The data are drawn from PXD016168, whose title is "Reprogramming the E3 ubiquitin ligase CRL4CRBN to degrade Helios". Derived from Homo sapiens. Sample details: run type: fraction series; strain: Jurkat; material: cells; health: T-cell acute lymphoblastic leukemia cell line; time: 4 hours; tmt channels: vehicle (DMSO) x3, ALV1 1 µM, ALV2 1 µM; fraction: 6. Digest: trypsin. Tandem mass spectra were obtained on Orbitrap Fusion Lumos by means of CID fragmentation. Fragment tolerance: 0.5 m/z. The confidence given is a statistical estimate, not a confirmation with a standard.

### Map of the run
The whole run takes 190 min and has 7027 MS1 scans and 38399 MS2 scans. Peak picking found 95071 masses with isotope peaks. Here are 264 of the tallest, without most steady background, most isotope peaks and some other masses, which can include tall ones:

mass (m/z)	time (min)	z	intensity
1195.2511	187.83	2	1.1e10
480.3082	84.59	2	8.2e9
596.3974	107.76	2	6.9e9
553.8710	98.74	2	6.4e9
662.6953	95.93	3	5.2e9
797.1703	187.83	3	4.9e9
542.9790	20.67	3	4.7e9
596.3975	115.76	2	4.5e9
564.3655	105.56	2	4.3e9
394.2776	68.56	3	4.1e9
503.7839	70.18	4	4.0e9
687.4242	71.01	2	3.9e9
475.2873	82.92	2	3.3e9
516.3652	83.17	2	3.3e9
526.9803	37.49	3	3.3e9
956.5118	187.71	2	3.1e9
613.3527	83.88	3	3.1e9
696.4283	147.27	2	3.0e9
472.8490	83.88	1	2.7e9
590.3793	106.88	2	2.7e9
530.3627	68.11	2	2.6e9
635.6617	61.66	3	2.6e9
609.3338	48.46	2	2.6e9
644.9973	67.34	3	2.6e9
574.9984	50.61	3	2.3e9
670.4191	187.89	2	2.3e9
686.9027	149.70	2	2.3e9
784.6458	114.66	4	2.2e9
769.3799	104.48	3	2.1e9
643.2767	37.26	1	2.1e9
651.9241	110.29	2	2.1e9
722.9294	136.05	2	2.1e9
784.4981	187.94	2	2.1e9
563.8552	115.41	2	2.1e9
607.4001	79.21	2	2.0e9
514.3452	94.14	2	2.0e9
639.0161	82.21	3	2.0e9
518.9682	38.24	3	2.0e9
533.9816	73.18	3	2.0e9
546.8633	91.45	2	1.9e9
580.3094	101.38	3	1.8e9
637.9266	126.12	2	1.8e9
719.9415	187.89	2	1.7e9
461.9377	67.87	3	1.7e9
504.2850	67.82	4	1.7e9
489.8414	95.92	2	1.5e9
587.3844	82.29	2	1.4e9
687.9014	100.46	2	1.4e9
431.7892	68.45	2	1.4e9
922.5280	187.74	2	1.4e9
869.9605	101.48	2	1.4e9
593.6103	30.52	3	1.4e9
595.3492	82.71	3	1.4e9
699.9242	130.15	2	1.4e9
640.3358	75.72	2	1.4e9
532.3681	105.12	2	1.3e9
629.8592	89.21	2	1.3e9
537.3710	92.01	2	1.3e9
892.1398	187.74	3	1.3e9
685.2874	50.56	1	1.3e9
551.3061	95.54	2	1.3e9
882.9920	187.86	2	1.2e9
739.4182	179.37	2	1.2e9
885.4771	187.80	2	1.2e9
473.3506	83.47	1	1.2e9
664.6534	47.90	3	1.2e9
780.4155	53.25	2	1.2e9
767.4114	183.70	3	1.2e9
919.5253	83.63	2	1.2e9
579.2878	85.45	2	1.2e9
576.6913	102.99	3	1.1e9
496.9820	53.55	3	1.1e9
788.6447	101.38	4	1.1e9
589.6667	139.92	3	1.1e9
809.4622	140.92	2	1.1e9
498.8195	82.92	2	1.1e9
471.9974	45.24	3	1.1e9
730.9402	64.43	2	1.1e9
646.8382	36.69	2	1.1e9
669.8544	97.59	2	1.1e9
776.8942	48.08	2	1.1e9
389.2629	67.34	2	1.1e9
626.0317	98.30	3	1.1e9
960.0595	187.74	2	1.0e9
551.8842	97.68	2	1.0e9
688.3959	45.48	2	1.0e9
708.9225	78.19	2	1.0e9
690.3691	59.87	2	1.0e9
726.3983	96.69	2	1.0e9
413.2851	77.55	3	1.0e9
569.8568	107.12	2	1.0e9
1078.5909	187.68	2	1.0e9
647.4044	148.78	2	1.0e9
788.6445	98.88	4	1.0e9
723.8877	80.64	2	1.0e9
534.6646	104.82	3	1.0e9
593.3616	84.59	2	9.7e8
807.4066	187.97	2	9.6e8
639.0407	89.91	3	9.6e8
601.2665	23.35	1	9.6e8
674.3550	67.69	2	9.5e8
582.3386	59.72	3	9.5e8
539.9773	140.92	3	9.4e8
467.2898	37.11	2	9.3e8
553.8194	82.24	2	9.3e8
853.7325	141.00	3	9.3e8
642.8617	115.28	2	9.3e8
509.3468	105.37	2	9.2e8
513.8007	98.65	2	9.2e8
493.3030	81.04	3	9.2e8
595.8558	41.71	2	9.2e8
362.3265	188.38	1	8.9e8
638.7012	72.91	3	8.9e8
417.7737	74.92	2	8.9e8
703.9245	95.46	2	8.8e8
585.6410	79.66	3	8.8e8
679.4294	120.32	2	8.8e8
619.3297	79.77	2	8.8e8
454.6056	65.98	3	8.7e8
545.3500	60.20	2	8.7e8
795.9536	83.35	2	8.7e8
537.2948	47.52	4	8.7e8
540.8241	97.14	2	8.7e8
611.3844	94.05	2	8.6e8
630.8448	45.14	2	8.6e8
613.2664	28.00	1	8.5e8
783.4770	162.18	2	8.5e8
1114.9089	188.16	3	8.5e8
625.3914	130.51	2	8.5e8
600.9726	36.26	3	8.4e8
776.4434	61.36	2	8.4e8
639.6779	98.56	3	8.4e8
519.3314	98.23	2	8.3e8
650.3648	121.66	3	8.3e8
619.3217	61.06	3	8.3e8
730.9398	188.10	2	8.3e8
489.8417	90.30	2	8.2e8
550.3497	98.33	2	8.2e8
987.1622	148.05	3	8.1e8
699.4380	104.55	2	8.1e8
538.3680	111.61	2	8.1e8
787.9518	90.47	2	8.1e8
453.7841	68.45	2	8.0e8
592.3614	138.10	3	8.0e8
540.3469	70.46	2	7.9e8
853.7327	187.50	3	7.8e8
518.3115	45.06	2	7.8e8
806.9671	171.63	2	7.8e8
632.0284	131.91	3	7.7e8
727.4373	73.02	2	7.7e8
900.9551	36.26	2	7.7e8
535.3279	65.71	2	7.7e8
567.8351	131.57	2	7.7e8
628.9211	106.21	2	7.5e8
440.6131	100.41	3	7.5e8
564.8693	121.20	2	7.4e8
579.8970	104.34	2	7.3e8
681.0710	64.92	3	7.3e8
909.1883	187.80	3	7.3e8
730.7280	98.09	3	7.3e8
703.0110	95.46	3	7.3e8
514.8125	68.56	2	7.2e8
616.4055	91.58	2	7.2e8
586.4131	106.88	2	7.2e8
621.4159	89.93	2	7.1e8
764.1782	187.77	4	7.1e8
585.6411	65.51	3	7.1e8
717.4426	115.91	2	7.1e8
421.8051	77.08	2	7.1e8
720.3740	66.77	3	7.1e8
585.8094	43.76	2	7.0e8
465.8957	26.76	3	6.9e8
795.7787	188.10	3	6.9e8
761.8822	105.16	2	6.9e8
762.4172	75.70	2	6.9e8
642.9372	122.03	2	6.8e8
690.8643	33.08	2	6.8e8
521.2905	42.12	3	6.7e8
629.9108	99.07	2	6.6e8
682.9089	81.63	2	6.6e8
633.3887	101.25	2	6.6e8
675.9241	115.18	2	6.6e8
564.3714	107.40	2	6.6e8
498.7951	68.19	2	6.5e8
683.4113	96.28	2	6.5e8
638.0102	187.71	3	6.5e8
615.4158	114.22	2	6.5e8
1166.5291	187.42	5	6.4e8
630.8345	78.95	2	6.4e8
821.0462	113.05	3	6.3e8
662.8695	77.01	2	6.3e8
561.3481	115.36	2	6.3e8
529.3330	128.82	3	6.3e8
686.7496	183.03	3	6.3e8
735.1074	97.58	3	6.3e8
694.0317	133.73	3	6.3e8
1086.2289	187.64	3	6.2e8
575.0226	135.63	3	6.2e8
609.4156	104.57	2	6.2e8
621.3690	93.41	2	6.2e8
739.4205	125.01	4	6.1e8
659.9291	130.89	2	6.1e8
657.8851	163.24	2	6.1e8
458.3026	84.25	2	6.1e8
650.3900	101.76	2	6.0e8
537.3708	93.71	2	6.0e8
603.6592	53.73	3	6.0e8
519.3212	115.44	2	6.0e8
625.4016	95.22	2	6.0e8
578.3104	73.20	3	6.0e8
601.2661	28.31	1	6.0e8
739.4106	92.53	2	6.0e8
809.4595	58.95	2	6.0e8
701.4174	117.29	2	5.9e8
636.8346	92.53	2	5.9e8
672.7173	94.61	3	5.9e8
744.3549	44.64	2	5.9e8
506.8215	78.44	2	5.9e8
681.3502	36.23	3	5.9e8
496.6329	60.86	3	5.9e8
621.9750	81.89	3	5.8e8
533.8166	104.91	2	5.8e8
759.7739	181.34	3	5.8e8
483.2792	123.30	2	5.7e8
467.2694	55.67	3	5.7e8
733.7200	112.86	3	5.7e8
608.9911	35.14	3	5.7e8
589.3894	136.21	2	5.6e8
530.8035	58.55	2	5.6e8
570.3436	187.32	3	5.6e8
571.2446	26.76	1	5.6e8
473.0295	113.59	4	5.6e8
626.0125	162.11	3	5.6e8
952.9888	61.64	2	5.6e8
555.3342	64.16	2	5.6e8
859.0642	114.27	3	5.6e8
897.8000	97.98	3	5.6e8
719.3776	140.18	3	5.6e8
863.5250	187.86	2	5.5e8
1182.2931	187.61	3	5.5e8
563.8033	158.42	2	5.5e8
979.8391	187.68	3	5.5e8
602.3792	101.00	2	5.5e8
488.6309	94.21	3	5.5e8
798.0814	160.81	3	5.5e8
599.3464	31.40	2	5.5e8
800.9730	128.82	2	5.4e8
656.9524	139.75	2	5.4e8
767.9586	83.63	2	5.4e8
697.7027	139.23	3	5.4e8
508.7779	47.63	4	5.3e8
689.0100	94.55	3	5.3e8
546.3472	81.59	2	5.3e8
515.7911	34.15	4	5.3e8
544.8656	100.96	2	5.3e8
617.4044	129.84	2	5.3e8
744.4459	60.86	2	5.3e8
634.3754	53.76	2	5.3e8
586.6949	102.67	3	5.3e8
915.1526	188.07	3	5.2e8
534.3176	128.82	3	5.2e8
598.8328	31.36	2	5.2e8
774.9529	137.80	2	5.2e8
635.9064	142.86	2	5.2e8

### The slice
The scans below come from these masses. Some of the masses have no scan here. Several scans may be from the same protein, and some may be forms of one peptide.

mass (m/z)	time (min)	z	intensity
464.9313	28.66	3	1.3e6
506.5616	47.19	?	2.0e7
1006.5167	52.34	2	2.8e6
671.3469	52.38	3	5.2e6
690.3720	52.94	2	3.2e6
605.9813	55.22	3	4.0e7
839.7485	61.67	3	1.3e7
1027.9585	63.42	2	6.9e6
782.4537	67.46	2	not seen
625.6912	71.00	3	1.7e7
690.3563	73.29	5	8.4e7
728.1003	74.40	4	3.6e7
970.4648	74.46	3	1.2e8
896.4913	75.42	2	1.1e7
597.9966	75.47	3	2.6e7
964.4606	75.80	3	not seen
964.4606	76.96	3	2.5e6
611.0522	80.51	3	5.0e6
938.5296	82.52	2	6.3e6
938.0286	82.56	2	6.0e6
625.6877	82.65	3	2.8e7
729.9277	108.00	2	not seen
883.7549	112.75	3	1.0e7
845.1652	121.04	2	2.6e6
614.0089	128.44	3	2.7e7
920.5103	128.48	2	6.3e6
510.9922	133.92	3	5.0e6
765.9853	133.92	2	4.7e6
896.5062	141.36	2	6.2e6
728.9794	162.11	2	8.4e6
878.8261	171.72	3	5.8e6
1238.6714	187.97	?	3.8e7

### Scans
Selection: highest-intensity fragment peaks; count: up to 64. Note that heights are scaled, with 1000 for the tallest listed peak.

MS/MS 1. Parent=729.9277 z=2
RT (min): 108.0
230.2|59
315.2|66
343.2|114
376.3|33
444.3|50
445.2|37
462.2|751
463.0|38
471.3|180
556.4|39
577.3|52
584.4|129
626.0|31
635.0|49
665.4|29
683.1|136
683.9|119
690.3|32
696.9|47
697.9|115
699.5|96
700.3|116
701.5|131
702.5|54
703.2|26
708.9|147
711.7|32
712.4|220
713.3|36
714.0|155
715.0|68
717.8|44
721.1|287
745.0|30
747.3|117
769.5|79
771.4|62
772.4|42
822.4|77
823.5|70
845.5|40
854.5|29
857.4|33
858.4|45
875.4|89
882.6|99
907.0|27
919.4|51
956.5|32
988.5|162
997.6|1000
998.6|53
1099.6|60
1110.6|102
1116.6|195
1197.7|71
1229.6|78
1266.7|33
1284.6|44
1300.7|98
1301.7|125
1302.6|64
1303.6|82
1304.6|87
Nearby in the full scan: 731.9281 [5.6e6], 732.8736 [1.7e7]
Peak labels: 315.2 a1, 343.2 b1, 444.3 y4-H2O, 462.2 y4, 463.0 y4 M+1, 471.3 b2, 556.4 a3, 577.3 y5, 584.4 b3, 690.3 y6, 712.4 b4, 713.3 b4 M+1, 721.1 p-H2O++, 747.3 y7, 769.5 b5, 854.5 a6, 857.4 y8-H2O, 858.4 y8-NH3, 875.4 y8, 882.6 b6, 988.5 y9, 997.6 b7, 998.6 b7 M+1, 1099.6 y10-NH3, 1110.6 b8, 1116.6 y10, 1197.7 b9, 1266.7 b10-H2O, 1284.6 b10
Shortlist:
1) [+229.1629]-LQLQGLDLSSR	99%

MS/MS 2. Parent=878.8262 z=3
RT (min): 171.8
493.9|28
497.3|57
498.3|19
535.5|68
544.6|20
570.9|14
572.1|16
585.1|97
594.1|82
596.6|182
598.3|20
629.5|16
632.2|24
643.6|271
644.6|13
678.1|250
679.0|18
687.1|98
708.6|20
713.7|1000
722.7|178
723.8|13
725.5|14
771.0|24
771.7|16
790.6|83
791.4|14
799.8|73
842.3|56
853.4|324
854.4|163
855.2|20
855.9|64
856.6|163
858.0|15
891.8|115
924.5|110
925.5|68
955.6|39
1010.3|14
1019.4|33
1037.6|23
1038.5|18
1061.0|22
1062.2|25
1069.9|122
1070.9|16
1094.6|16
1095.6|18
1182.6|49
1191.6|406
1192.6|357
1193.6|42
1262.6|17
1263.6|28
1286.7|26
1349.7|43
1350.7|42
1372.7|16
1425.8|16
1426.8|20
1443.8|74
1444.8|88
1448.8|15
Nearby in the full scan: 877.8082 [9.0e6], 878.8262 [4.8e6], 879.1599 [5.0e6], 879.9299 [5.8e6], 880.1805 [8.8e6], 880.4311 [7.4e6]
Peak labels: 493.9 b6++, 497.3 y5, 498.3 y5 M+1, 594.1 b8++, 596.6 y13++, 643.6 b9++, 678.1 b10-H2O++, 687.1 b10++, 722.7 b11++, 771.0 b12++, 790.6 b13-H2O++ or b4, 853.4 y9, 854.4 y9 M+1, 855.9 b14++, 891.8 b15++, 924.5 y10, 925.5 y10 M+1, 1037.6 y11, 1038.5 y11 M+1, 1069.9 b19++, 1094.6 y12, 1191.6 y13, 1192.6 y13 M+1, 1349.7 y15, 1350.7 y15 M+1, 1443.8 b11, 1448.8 y16
Shortlist:
1) [+229.1629]-YIHFPVTVVSAPGLAPSATPGAPR	99%

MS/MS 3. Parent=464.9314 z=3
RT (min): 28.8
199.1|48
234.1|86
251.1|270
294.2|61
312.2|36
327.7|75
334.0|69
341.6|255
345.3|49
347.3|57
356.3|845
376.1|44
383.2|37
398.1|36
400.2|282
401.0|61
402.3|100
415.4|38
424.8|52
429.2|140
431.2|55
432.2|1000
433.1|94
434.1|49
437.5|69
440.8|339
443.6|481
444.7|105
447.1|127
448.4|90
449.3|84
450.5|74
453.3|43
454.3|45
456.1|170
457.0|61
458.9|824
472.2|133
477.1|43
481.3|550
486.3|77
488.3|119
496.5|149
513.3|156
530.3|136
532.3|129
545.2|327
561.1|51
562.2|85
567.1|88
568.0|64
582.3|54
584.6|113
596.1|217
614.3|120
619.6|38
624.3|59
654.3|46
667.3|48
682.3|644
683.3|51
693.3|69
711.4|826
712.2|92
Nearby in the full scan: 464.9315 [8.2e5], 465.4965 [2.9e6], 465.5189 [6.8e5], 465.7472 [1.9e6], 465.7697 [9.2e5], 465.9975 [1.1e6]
Peak labels: 341.6 b4++, 356.3 y7++, 400.2 y4, 401.0 y4 M+1, 424.8 y8++, 432.2 b2, 433.1 b2 M+1, 440.8 b6++, 458.9 p-H2O+++, 472.2 y9-H2O++, 481.3 y9++, 488.3 b7-H2O++, 513.3 y5, 545.2 b3, 614.3 y6, 682.3 b4, 683.3 b4 M+1, 711.4 y7, 712.2 y7 M+1
Shortlist:
1) [+229.1629]-SDLHPTLPAGR	85%

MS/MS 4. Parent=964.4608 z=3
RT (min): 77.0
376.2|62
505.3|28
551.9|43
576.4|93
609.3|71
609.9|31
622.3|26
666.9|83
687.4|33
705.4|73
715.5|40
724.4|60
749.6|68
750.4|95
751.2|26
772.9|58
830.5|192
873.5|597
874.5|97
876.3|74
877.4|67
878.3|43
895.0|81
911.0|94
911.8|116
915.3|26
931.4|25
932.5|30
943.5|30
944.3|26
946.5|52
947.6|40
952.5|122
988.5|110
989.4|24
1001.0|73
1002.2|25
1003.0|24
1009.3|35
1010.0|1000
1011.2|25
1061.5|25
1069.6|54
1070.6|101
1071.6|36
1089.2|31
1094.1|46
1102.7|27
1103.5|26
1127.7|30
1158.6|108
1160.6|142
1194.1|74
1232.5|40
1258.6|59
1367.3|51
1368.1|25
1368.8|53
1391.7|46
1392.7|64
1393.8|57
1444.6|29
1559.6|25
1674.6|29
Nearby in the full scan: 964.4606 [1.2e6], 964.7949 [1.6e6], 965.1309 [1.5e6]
Peak labels: 376.2 y1, 505.3 y2, 551.9 b5++, 576.4 y3, 666.9 b7++, 687.4 y4-H2O, 705.4 y4, 724.4 b8++, 772.9 b9++, 830.5 b10++, 873.5 y6, 874.5 y6 M+1, 895.0 b11++, 943.5 b12-H2O++, 952.5 b12++, 988.5 y7, 989.4 y7 M+1, 1001.0 b13-H2O++, 1010.0 b13++, 1094.1 b15++, 1102.7 b5, 1158.6 b16++, 1194.1 b17++, 1232.5 y9, 1258.6 b18++, 1444.6 y11, 1559.6 y12, 1674.6 y13
Shortlist:
1) [+229.1629]-K[+229.1629]WSLEDDDD[-18.0106]DEDDPAEAEK[+229.1629]	65%
2) [+229.1629]-K[+229.1629]WSLEDDD[-18.0106]DDEDDPAEAEK[+229.1629]	15%
3) [+229.1629]-K[+229.1629]WSLEDDDDD[-18.0106]EDDPAEAEK[+229.1629]	5%

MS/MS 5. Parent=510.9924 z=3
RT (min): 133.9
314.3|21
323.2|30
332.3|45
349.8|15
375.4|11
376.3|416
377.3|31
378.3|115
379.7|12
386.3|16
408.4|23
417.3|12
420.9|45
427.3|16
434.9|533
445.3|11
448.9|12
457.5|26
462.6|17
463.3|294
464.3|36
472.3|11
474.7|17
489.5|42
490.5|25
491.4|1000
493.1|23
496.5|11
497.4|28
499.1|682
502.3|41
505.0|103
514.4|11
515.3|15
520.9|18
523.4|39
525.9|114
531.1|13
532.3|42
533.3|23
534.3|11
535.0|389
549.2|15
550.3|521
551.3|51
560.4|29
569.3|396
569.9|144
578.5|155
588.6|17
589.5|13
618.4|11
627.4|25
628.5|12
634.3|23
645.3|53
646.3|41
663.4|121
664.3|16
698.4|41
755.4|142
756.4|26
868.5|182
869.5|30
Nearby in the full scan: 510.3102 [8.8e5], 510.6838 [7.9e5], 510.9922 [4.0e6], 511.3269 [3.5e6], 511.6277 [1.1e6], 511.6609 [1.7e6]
Peak labels: 332.3 y4++, 376.3 y1, 377.3 y1 M+1, 378.3 b5++, 434.9 b6++, 463.3 y2, 464.3 y2 M+1, 491.4 b7++, 505.0 p-H2O+++, 525.9 b8-H2O++, 532.3 y3-H2O, 535.0 b8++, 550.3 y3, 551.3 y3 M+1, 569.3 b9-H2O++, 578.5 b9++ or y9-H2O++, 663.4 y4, 664.3 y4 M+1, 698.4 b4, 755.4 b5, 756.4 b5 M+1, 868.5 b6, 869.5 b6 M+1
Shortlist:
1) [+229.1629]-QVLQGLLSSK[+229.1629]	99%

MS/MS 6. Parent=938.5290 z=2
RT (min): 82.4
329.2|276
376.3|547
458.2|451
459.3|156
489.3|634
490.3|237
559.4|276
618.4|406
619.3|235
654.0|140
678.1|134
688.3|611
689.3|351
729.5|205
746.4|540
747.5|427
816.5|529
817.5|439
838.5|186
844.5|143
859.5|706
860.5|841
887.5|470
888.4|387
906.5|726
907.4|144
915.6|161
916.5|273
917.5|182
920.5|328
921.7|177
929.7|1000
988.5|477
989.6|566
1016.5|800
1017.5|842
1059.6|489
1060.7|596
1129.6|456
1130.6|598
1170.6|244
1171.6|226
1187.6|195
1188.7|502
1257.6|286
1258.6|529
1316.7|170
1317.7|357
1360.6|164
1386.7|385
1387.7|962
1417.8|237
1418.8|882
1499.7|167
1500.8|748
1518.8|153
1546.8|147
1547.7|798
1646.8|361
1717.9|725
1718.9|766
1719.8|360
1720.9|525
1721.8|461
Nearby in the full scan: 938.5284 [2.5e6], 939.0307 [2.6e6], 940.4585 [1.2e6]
Peak labels: 329.2 b1, 376.3 y1, 458.2 b2, 459.3 b2 M+1, 489.3 y2, 490.3 y2 M+1, 559.4 b3, 618.4 y3, 688.3 b4, 689.3 b4 M+1, 729.5 y4-NH3, 746.4 y4, 816.5 b5, 859.5 y5, 887.5 b6, 988.5 y6, 1016.5 b7, 1059.6 y7, 1129.6 b8, 1170.6 y8-NH3, 1171.6 y8-NH3 M+1, 1187.6 y8, 1257.6 b9, 1316.7 y9, 1386.7 b10, 1417.8 y10, 1499.7 b11, 1546.8 y11
Shortlist:
1) [+229.1629]-VETEQAEIQELK[+229.1629] isolated at M+1	99%

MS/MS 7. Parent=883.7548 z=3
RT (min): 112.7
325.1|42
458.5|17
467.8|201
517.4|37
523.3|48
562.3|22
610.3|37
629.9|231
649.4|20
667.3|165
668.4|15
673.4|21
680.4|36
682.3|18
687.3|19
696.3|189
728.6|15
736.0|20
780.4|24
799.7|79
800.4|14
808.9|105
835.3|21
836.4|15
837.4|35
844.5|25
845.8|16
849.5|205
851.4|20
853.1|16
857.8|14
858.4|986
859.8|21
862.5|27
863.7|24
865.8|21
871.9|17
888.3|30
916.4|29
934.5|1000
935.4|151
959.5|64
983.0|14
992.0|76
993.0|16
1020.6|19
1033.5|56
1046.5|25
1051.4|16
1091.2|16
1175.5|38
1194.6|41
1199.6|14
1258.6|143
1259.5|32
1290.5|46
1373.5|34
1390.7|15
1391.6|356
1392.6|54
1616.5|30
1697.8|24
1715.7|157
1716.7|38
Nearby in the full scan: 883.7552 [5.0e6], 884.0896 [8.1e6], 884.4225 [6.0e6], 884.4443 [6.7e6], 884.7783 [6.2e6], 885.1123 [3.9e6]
Peak labels: 467.8 y10++, 517.4 y11++, 523.3 y5, 610.3 y6, 629.9 y13++, 667.3 y7, 668.4 y7 M+1, 680.4 y14++, 696.3 b11++, 780.4 y8, 808.9 b13++, 837.4 y9, 849.5 b14-H2O++, 858.4 b14++, 888.3 b6, 916.4 y10-H2O, 934.5 y10, 959.5 b7, 992.0 b17++, 1033.5 y11, 1046.5 b8, 1175.5 b9, 1194.6 b22++, 1258.6 y13, 1259.5 y13 M+1, 1290.5 b10, 1373.5 b11-H2O, 1391.6 b11, 1392.6 b11 M+1, 1697.8 b14-H2O, 1715.7 b14, 1716.7 b14 M+1
Shortlist:
1) [+229.1629]-LDEDGEASEDTPQVPGLGSGGFSR	99%

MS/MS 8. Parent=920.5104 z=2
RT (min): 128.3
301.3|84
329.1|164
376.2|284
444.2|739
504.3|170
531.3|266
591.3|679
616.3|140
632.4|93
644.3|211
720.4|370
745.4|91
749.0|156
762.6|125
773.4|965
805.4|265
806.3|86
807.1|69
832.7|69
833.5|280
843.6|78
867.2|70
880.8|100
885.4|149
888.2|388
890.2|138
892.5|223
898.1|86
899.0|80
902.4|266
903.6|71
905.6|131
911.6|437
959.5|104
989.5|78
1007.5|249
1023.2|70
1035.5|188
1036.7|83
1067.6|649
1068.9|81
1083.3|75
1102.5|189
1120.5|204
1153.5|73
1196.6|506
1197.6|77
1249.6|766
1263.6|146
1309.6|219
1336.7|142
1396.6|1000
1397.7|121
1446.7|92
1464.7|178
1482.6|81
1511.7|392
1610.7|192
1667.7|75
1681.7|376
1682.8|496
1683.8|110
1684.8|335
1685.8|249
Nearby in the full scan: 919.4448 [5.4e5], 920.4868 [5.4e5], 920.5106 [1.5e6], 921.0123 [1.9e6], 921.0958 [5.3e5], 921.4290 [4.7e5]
Peak labels: 301.3 a1, 329.1 b1, 376.2 y1, 444.2 b2, 504.3 y2, 531.3 b3, 591.3 y3, 616.3 a4, 644.3 b4, 720.4 y4, 745.4 a5, 773.4 b5, 833.5 y5, 902.4 b6-H2O or y6-H2O, 911.6 p-H2O++, 989.5 b7-H2O, 1007.5 b7, 1067.6 y7, 1102.5 b8-H2O, 1120.5 b8, 1196.6 y8, 1197.6 y8 M+1, 1249.6 b9, 1309.6 y9, 1336.7 b10, 1396.6 y10, 1397.7 y10 M+1, 1446.7 b11-H2O, 1464.7 b11, 1511.7 y11
Shortlist:
1) [+229.1629]-VDSLEFSLESQK[+229.1629]	99%

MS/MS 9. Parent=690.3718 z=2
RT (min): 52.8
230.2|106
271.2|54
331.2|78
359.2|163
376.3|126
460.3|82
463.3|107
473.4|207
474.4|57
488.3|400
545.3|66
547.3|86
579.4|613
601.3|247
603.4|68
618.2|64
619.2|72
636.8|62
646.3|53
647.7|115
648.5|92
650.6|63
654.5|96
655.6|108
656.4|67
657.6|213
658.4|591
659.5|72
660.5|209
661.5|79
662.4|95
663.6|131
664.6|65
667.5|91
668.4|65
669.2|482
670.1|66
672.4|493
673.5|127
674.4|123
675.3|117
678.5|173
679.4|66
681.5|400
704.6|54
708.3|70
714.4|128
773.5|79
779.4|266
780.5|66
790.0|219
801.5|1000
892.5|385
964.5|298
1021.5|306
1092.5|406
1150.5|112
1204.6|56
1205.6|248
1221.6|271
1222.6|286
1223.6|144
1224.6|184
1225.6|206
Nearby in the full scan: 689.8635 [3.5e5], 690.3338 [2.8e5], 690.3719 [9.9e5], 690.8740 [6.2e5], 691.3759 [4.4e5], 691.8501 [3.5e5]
Peak labels: 271.2 y2-NH3, 331.2 a1, 359.2 b1, 460.3 a2, 488.3 b2, 579.4 y4, 601.3 b3, 672.4 b4, 673.5 b4 M+1, 681.5 p-H2O++, 708.3 y5, 773.5 a5, 779.4 y6, 780.5 y6 M+1, 801.5 b5, 892.5 y7, 964.5 b6, 1021.5 y8, 1092.5 b7, 1205.6 b8
Shortlist:
1) [+229.1629]-EEIAEYQLR	99%

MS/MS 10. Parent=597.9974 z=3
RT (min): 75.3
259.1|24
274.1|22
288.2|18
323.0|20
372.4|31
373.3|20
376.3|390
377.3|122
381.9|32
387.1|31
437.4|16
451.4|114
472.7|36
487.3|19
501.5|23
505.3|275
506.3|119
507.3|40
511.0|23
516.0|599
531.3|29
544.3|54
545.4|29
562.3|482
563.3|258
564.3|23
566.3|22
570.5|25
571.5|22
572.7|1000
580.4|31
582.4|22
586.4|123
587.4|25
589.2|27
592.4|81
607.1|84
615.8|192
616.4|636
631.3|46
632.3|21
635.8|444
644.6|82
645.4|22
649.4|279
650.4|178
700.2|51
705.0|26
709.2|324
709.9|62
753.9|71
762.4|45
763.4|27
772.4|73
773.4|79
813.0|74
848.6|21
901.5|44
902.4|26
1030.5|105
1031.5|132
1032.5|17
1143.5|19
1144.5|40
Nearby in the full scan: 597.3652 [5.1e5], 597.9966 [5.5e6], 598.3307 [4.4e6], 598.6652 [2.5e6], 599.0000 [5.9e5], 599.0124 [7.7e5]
Peak labels: 376.3 y1, 377.3 y1 M+1, 381.9 y5++, 451.4 b6++, 505.3 y2, 506.3 y2 M+1, 516.0 b7++, 531.3 b3, 544.3 y3-H2O, 562.3 y3, 572.7 b8++, 607.1 b9-H2O++, 615.8 b9++, 635.8 b10-H2O++ or b10-NH3++, 644.6 b10++, 649.4 y4, 709.2 b11++, 762.4 y5, 763.4 y5 M+1, 772.4 b5, 901.5 b6, 902.4 b6 M+1, 1030.5 b7
Shortlist:
1) [+229.1629]-TAELQEELSGEK[+229.1629]	99%

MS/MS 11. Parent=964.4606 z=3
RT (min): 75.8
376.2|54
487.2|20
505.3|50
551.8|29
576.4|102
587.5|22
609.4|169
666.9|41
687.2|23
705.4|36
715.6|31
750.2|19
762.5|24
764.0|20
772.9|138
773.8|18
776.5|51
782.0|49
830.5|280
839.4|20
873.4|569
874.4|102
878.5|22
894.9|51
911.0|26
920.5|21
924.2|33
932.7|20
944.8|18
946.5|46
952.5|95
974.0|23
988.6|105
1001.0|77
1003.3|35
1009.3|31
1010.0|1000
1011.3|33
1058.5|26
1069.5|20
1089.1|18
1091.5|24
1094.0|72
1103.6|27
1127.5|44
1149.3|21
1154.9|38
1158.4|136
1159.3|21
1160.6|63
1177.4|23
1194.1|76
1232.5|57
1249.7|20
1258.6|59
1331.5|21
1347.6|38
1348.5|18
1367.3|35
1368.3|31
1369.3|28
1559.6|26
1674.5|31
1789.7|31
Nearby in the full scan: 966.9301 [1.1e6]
Peak labels: 376.2 y1, 505.3 y2, 576.4 y3, 587.5 b1, 609.4 b6++, 666.9 b7++, 705.4 y4, 715.6 b8++, 772.9 b9++, 776.5 y5, 830.5 b10++, 873.4 y6, 874.4 y6 M+1, 952.5 b12++, 988.6 y7, 1001.0 b13-H2O++, 1010.0 b13++, 1058.5 b14++, 1094.0 b15++, 1103.6 y8, 1158.4 b16++, 1194.1 b17++, 1232.5 y9, 1249.7 b18-H2O++, 1258.6 b18++, 1347.6 y10, 1348.5 y10 M+1, 1559.6 y12, 1789.7 y14
Shortlist:
1) [+229.1629]-K[+229.1629]WSLEDDD[-18.0106]DDEDDPAEAEK[+229.1629]	65%
2) [+229.1629]-K[+229.1629]WSLEDDDD[-18.0106]DEDDPAEAEK[+229.1629]	15%

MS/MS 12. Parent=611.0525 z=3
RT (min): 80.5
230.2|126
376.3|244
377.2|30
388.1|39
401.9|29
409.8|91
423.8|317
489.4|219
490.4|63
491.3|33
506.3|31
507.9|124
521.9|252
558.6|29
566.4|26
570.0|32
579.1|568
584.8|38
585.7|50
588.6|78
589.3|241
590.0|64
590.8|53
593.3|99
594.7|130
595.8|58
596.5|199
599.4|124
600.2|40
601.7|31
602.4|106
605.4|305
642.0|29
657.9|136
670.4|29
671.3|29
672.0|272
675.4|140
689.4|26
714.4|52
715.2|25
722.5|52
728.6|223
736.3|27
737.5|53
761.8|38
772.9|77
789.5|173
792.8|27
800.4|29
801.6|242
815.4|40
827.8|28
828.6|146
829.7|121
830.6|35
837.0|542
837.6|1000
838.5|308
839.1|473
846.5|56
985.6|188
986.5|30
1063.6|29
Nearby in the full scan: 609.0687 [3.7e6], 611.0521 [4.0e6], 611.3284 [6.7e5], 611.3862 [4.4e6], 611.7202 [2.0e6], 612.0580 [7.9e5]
Peak labels: 376.3 y1, 377.2 y1 M+1, 423.8 b4++, 489.4 y2, 490.4 y2 M+1, 521.9 b6++, 579.1 b7++, 605.4 p-H2O+++, 672.0 y7++ or b8++, 675.4 y3, 722.5 y8++, 728.6 b9++, 789.5 y4, 828.6 b4-H2O, 846.5 b4, 985.6 y6, 986.5 y6 M+1
Shortlist:
1) [+229.1629]-GTTK[+229.1629]PVNWLK[+229.1629]	99%

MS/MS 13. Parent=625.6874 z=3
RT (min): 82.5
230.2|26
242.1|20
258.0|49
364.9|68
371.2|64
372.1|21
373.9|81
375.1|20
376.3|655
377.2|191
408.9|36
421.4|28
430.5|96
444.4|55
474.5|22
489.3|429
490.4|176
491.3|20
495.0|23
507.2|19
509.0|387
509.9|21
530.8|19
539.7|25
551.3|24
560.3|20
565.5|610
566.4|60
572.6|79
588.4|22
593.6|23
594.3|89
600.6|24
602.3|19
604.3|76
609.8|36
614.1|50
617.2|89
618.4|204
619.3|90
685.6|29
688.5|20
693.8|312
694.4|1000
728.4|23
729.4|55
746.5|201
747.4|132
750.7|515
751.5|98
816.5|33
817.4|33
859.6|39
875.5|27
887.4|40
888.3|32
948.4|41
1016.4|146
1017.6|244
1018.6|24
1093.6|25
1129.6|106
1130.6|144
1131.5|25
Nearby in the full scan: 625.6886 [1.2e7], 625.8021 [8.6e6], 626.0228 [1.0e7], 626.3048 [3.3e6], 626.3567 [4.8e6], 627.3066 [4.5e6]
Peak labels: 373.9 y4++, 376.3 y1, 377.2 y1 M+1, 430.5 y5++, 444.4 b6++, 489.3 y2, 490.4 y2 M+1, 495.0 y6++, 509.0 b7++, 565.5 b8++, 594.3 y8++, 618.4 y3, 619.3 y3 M+1, 688.5 b4, 693.8 b10++, 728.4 y4-H2O, 729.4 y4-NH3, 746.5 y4, 750.7 b11++, 816.5 b5, 859.6 y5, 887.4 b6, 1016.4 b7, 1129.6 b8
Shortlist:
1) [+229.1629]-VETEQAEIQELK[+229.1629]	99%

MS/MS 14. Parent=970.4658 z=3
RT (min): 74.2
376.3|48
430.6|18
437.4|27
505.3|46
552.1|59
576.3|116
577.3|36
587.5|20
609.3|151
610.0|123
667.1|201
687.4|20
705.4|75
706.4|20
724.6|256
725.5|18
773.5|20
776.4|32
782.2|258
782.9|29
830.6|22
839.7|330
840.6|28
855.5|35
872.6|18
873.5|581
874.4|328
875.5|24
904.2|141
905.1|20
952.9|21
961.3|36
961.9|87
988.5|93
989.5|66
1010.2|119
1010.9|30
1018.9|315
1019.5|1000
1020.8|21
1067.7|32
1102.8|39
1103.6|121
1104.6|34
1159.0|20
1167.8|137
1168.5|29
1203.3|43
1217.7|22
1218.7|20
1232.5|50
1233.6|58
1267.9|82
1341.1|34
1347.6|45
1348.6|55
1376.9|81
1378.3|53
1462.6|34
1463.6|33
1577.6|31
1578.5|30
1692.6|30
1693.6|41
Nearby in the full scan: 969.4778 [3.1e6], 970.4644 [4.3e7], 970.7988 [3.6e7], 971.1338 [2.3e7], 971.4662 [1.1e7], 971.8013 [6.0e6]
Peak labels: 376.3 y1, 437.4 y6++, 505.3 y2, 576.3 y3, 577.3 y3 M+1, 587.5 b1, 609.3 b6++, 667.1 b7++, 687.4 y4-H2O, 705.4 y4, 706.4 y4 M+1, 724.6 b8++, 773.5 b2, 776.4 y5, 782.2 b9++, 830.6 b10-H2O++, 839.7 b10++, 855.5 y6-H2O, 873.5 y6, 874.4 y6 M+1, 904.2 b11++ or y14++, 988.5 y7, 989.5 y7 M+1, 1010.2 b13-H2O++, 1018.9 b13++, 1067.7 b14++, 1103.6 y8, 1104.6 y8 M+1, 1167.8 b16++, 1203.3 b17++, 1217.7 b6, 1218.7 b6 M+1, 1232.5 y9, 1267.9 b18++, 1347.6 y10, 1462.6 y11, 1463.6 y11 M+1, 1577.6 y12, 1578.5 y12 M+1, 1692.6 y13
Shortlist:
1) [+229.1629]-K[+229.1629]WSLEDDDDDEDDPAEAEK[+229.1629]	99%

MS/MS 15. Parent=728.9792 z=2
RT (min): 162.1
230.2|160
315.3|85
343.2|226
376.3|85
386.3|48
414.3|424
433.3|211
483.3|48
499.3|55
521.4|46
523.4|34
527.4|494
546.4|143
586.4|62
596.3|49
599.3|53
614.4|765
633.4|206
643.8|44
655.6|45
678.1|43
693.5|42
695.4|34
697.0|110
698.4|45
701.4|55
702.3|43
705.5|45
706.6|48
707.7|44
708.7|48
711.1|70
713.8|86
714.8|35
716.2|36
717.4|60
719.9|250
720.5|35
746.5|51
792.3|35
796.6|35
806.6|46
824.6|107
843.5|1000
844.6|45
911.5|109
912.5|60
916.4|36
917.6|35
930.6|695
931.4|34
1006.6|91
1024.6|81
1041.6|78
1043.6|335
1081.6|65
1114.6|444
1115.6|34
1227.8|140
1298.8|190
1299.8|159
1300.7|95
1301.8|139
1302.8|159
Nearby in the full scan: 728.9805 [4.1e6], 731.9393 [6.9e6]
Peak labels: 315.3 a1, 343.2 b1, 376.3 y1, 386.3 a2, 414.3 b2, 433.3 y2, 499.3 a3, 527.4 b3, 546.4 y3, 586.4 a4, 596.3 b4-H2O, 614.4 b4, 633.4 y4, 693.5 b5-H2O, 719.9 p-H2O++, 746.5 y5, 796.6 a6, 806.6 b6-H2O, 824.6 b6, 843.5 y6, 844.6 y6 M+1, 911.5 b7, 912.5 b7 M+1, 930.6 y7, 931.4 y7 M+1, 1006.6 b8-H2O, 1024.6 b8, 1043.6 y8, 1081.6 b9, 1114.6 y9, 1115.6 y9 M+1
Shortlist:
1) [+229.1629]-LALSPLSLGK[+229.1629]	99%

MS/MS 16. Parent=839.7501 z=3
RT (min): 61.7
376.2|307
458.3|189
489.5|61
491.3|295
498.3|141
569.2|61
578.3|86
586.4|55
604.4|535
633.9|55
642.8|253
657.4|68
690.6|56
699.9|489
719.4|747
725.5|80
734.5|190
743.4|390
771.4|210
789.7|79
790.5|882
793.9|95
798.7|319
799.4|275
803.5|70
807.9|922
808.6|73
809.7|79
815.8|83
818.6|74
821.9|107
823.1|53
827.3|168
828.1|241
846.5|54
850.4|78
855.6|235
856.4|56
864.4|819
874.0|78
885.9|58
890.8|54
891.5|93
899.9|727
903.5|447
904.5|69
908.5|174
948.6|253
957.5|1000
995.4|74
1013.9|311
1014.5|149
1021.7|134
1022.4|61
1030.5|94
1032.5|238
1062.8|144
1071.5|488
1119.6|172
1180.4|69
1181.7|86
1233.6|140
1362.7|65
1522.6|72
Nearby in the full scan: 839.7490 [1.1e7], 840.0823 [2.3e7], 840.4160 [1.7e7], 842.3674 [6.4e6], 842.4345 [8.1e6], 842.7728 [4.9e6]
Peak labels: 376.2 y1, 458.3 b2, 491.3 y2, 498.3 b7++, 578.3 b8++, 604.4 y3, 633.9 b9-H2O++, 642.8 b9++, 657.4 b4, 699.9 b10++, 719.4 y4, 734.5 b11-H2O++, 743.4 b11++, 771.4 b5, 790.5 y5, 807.9 b12++, 855.6 b13-H2O++, 864.4 b13++, 874.0 y13++, 890.8 b14-H2O++, 899.9 b14++, 903.5 y6, 904.5 y6 M+1, 908.5 b6, 948.6 b15-H2O++, 957.5 b15++, 995.4 b7, 1013.9 b16++, 1021.7 y16-H2O++, 1030.5 y16++, 1032.5 y7, 1071.5 b17++, 1119.6 y8, 1233.6 y9, 1362.7 y10, 1522.6 y11
Shortlist:
1) [+229.1629]-LDQANHSC[+57.0215]ENSELADLDK[+229.1629]	99%

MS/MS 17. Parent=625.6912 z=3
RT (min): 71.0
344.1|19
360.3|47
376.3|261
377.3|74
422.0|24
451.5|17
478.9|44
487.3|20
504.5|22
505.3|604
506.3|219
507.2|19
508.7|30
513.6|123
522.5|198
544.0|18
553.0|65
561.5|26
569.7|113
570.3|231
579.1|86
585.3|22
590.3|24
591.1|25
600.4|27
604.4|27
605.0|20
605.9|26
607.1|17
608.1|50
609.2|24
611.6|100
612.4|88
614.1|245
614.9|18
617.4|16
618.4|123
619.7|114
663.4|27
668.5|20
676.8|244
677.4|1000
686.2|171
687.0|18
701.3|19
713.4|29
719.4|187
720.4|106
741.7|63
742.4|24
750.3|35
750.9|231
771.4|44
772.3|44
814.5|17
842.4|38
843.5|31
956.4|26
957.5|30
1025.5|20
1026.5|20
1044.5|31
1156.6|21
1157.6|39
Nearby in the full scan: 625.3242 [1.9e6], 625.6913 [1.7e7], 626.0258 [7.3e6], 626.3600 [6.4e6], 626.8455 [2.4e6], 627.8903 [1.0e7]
Peak labels: 360.3 y4++, 376.3 y1, 377.3 y1 M+1, 478.9 b6++, 505.3 y2, 506.3 y2 M+1, 513.6 b7-H2O++, 522.5 b7++, 569.7 b8-H2O++, 579.1 b8++, 585.3 b3, 600.4 y3-H2O, 618.4 y3, 619.7 p-H2O+++, 677.4 b10-H2O++, 686.2 b10++, 713.4 b4, 719.4 y4, 720.4 y4 M+1, 750.9 b11++, 842.4 b5, 956.4 b6, 1156.6 b8
Shortlist:
1) [+229.1629]-INQQENSLTLEK[+229.1629]	99%

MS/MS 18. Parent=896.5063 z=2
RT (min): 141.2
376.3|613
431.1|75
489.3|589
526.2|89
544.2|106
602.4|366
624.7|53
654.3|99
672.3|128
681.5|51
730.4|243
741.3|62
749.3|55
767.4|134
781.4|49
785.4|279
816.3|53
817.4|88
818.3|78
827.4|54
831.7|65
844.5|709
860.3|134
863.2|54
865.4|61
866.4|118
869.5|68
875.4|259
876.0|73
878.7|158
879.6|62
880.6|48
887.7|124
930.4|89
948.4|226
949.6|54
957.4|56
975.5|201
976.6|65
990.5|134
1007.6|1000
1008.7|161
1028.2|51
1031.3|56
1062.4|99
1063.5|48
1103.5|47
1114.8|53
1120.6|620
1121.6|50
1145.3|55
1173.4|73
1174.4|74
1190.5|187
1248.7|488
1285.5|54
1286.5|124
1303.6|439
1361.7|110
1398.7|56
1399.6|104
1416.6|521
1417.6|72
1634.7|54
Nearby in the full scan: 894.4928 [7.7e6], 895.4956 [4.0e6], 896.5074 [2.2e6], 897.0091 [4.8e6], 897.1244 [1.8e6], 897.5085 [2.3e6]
Peak labels: 376.3 y1, 431.1 b4, 489.3 y2, 526.2 b5-H2O, 544.2 b5, 602.4 y3, 654.3 b6-H2O, 672.3 b6, 681.5 y9++, 730.4 y4, 767.4 b7-H2O, 781.4 y11++, 785.4 b7, 827.4 y5-NH3, 844.5 y5, 887.7 p-H2O++, 930.4 b8-H2O, 948.4 b8, 949.6 b8 M+1, 990.5 y6-NH3, 1007.6 y6, 1008.7 y6 M+1, 1062.4 b9, 1063.5 b9 M+1, 1120.6 y7, 1121.6 y7 M+1, 1173.4 b10-NH3, 1190.5 b10, 1248.7 y8, 1285.5 b11-H2O, 1286.5 b11-NH3, 1303.6 b11, 1361.7 y9, 1398.7 b12-H2O, 1399.6 b12-NH3, 1416.6 b12, 1417.6 b12 M+1
Shortlist:
1) TEEALQLYNQIIK[+229.1629]	99%

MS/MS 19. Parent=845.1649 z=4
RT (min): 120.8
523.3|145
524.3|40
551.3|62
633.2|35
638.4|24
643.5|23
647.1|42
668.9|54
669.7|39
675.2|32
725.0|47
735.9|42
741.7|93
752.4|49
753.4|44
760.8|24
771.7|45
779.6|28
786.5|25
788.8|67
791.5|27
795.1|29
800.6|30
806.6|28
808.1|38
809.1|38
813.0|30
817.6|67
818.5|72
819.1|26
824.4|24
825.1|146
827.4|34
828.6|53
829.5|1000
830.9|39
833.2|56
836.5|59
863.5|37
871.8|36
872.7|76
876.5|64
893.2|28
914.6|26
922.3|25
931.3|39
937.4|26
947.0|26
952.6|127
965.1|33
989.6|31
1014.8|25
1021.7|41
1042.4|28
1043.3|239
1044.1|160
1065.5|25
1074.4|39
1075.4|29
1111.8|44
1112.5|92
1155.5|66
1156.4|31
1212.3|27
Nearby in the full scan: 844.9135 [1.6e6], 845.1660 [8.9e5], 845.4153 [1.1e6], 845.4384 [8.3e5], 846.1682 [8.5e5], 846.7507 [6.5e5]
Peak labels: 523.3 y2, 524.3 y2 M+1, 551.3 b3, 638.4 y3, 741.7 y17+++, 752.4 y4, 1042.4 b7, 1043.3 y16++, 1065.5 y7, 1155.5 b8, 1156.4 b8 M+1
Shortlist:
1) [+229.1629]-ASYPC[+57.0215]M[+15.9949]SLHGGIDQYDRDSIINDFK[+229.1629] isolated at M+1	95%

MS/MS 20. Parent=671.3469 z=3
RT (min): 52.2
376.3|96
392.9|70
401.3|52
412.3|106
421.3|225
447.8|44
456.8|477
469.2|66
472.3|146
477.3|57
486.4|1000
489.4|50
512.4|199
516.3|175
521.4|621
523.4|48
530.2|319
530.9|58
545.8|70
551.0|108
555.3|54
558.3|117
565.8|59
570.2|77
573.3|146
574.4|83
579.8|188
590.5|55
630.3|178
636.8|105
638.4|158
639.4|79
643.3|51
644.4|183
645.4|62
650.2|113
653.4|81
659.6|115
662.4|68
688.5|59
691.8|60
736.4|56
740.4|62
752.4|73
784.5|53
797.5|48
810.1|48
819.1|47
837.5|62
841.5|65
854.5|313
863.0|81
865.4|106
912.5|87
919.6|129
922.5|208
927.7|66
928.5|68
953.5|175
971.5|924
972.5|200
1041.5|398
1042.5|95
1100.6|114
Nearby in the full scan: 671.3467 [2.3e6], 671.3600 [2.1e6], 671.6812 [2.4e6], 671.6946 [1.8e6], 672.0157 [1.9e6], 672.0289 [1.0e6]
Peak labels: 447.8 b10-H2O++, 456.8 b10++, 472.3 y4 or b4, 486.4 y9++, 512.4 b11-H2O++, 521.4 b11++, 551.0 y10++, 573.3 b5 or y5, 630.3 b6, 643.3 y13++, 688.5 y6, 691.8 y14++, 784.5 b8, 841.5 b9, 863.0 b18++, 912.5 b10, 919.6 b19++, 953.5 y9-H2O, 971.5 y9, 972.5 y9 M+1, 1041.5 b11, 1042.5 b11 M+1, 1100.6 y10
Shortlist:
1) [+229.1629]-GGGATGPGGAEPGEDTALLR	99%

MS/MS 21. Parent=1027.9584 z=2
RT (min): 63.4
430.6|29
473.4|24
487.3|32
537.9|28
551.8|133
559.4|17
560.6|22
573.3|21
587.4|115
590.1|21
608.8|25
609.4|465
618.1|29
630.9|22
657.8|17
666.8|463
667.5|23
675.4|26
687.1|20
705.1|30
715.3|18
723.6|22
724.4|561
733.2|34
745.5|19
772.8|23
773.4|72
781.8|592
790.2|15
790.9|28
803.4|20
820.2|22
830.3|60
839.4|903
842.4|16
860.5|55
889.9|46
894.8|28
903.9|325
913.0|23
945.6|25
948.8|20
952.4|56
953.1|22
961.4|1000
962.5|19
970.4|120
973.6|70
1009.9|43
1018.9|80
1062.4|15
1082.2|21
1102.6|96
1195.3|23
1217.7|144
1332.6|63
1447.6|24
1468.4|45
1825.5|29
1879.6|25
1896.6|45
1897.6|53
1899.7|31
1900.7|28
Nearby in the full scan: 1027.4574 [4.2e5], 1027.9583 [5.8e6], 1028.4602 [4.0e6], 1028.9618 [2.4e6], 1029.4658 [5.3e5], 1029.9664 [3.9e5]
Relative to scan 14, this peptide measures about 854.47 Da lighter. Shared peaks include that scan's b1, b2, b6, b6++, b7++, b8++, b9++ and b10++.
Peak labels: 559.4 a1, 587.4 b1, 590.1 y5-H2O, 609.4 b6++, 666.8 b7++, 705.1 y6-H2O, 724.4 b8++, 745.5 a2, 773.4 b2, 781.8 b9++, 820.2 y7-H2O, 839.4 b10++, 842.4 b3-H2O, 860.5 b3, 903.9 b11++, 945.6 a4, 961.4 b12++, 973.6 b4, 1018.9 p-H2O++, 1082.2 y9, 1102.6 b5, 1195.3 y10, 1217.7 b6, 1332.6 b7, 1447.6 b8, 1468.4 y12
Shortlist:
1) [+229.1629]-K[+229.1629]WSLEDDDDDEDD	99%

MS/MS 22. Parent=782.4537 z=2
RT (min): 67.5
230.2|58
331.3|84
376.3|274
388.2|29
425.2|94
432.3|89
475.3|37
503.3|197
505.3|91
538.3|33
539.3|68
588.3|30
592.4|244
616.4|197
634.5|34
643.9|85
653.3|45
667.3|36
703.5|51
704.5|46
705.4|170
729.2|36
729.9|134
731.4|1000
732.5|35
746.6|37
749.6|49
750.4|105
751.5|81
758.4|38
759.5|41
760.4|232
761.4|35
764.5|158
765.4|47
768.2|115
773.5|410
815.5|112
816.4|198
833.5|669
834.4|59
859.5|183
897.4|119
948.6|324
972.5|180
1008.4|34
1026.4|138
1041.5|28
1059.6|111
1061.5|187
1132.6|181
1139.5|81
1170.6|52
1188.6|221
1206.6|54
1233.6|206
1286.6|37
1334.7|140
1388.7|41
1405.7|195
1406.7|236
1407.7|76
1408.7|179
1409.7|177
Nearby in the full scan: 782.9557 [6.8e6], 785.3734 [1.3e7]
Peak labels: 331.3 b1, 376.3 y1, 432.3 b2, 475.3 a3, 503.3 b3, 505.3 y2, 588.3 a4, 592.4 y3, 616.4 b4, 703.5 a5, 705.4 y4, 731.4 b5, 732.5 b5 M+1, 773.5 p-H2O++, 815.5 y5-H2O, 816.4 y5-NH3, 833.5 y5, 834.4 y5 M+1, 859.5 b6, 948.6 y6, 972.5 b7, 1041.5 b8-H2O, 1059.6 b8, 1061.5 y7, 1132.6 y8, 1170.6 b9-H2O, 1188.6 b9, 1233.6 y9
Shortlist:
1) [+229.1629]-TTALDQLSEK[+229.1629]	99%

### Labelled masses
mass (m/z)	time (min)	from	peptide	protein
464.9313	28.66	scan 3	[+229.1629]-SDLHPTLPAGR	TMEM30A
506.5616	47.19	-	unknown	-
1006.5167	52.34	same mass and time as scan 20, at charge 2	[+229.1629]-GGGATGPGGAEPGEDTALLR	KMT2B
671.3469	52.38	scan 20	[+229.1629]-GGGATGPGGAEPGEDTALLR	KMT2B
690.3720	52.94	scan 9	[+229.1629]-EEIAEYQLR	CENPF
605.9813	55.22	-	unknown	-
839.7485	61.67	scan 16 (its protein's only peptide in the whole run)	[+229.1629]-LDQANHSC[+57.0215]ENSELADLDK[+229.1629]	EPC2 (rests on one peptide)
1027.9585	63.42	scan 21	[+229.1629]-K[+229.1629]WSLEDDDDDEDD	DDX46
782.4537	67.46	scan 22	[+229.1629]-TTALDQLSEK[+229.1629]	CENPF
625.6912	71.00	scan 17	[+229.1629]-INQQENSLTLEK[+229.1629]	CENPF
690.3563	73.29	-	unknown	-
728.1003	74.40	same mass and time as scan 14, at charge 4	[+229.1629]-K[+229.1629]WSLEDDDDDEDDPAEAEK[+229.1629]	DDX46
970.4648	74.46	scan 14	[+229.1629]-K[+229.1629]WSLEDDDDDEDDPAEAEK[+229.1629]	DDX46
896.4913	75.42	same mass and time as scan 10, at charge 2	[+229.1629]-TAELQEELSGEK[+229.1629]	CENPF
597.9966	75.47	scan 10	[+229.1629]-TAELQEELSGEK[+229.1629]	CENPF
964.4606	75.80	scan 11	[+229.1629]-K[+229.1629]WSLEDDD[-18.0106]DDEDDPAEAEK[+229.1629] (site uncertain)	DDX46
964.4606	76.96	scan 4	[+229.1629]-K[+229.1629]WSLEDDDD[-18.0106]DEDDPAEAEK[+229.1629] (site uncertain)	DDX46
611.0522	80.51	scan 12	[+229.1629]-GTTK[+229.1629]PVNWLK[+229.1629]	TMEM30A
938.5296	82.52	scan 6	[+229.1629]-VETEQAEIQELK[+229.1629] isolated at M+1	CENPF
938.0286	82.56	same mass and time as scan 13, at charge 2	[+229.1629]-VETEQAEIQELK[+229.1629]	CENPF
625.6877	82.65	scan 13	[+229.1629]-VETEQAEIQELK[+229.1629]	CENPF
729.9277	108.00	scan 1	[+229.1629]-LQLQGLDLSSR	CENPF
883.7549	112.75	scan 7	[+229.1629]-LDEDGEASEDTPQVPGLGSGGFSR	KMT2B
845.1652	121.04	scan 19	[+229.1629]-ASYPC[+57.0215]M[+15.9949]SLHGGIDQYDRDSIINDFK[+229.1629] isolated at M+1	DDX46
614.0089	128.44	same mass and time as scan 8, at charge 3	[+229.1629]-VDSLEFSLESQK[+229.1629]	CENPF
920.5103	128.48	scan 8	[+229.1629]-VDSLEFSLESQK[+229.1629]	CENPF
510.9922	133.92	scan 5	[+229.1629]-QVLQGLLSSK[+229.1629]	KMT2B
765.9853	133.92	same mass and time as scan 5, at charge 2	[+229.1629]-QVLQGLLSSK[+229.1629]	KMT2B
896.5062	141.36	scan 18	TEEALQLYNQIIK[+229.1629]	SRP72
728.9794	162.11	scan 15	[+229.1629]-LALSPLSLGK[+229.1629]	CENPF
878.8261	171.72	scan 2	[+229.1629]-YIHFPVTVVSAPGLAPSATPGAPR	KMT2B
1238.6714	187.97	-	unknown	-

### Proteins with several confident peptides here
- Scans 1, 6, 8, 9, 10, 13, 15, 17 and 22: 8 peptides of Centromere protein F (CENPF, P49454). These scans cover residues 544-555, 832-843, 920-931, 1643-1653, 1974-1983, 2632-2643, 2694-2702 and 3020-3029 of its 3114 residues.
- Scans 2, 5, 7 and 20: 4 peptides of Histone-lysine N-methyltransferase 2B (KMT2B, Q9UMN6). These scans cover residues 50-69, 1415-1424, 2034-2057 and 2300-2323 of its 2715 residues.
- Scans 3 and 12: 2 peptides of Cell cycle control protein 50A (TMEM30A, Q9NV96). These scans cover residues 229-238 and 280-290 of its 361 residues.
- Scans 4, 11, 14, 19 and 21: 3 peptides of Probable ATP-dependent RNA helicase DDX46 (DDX46, Q7L014). These scans cover residues 197-215 and 642-666 of its 1031 residues.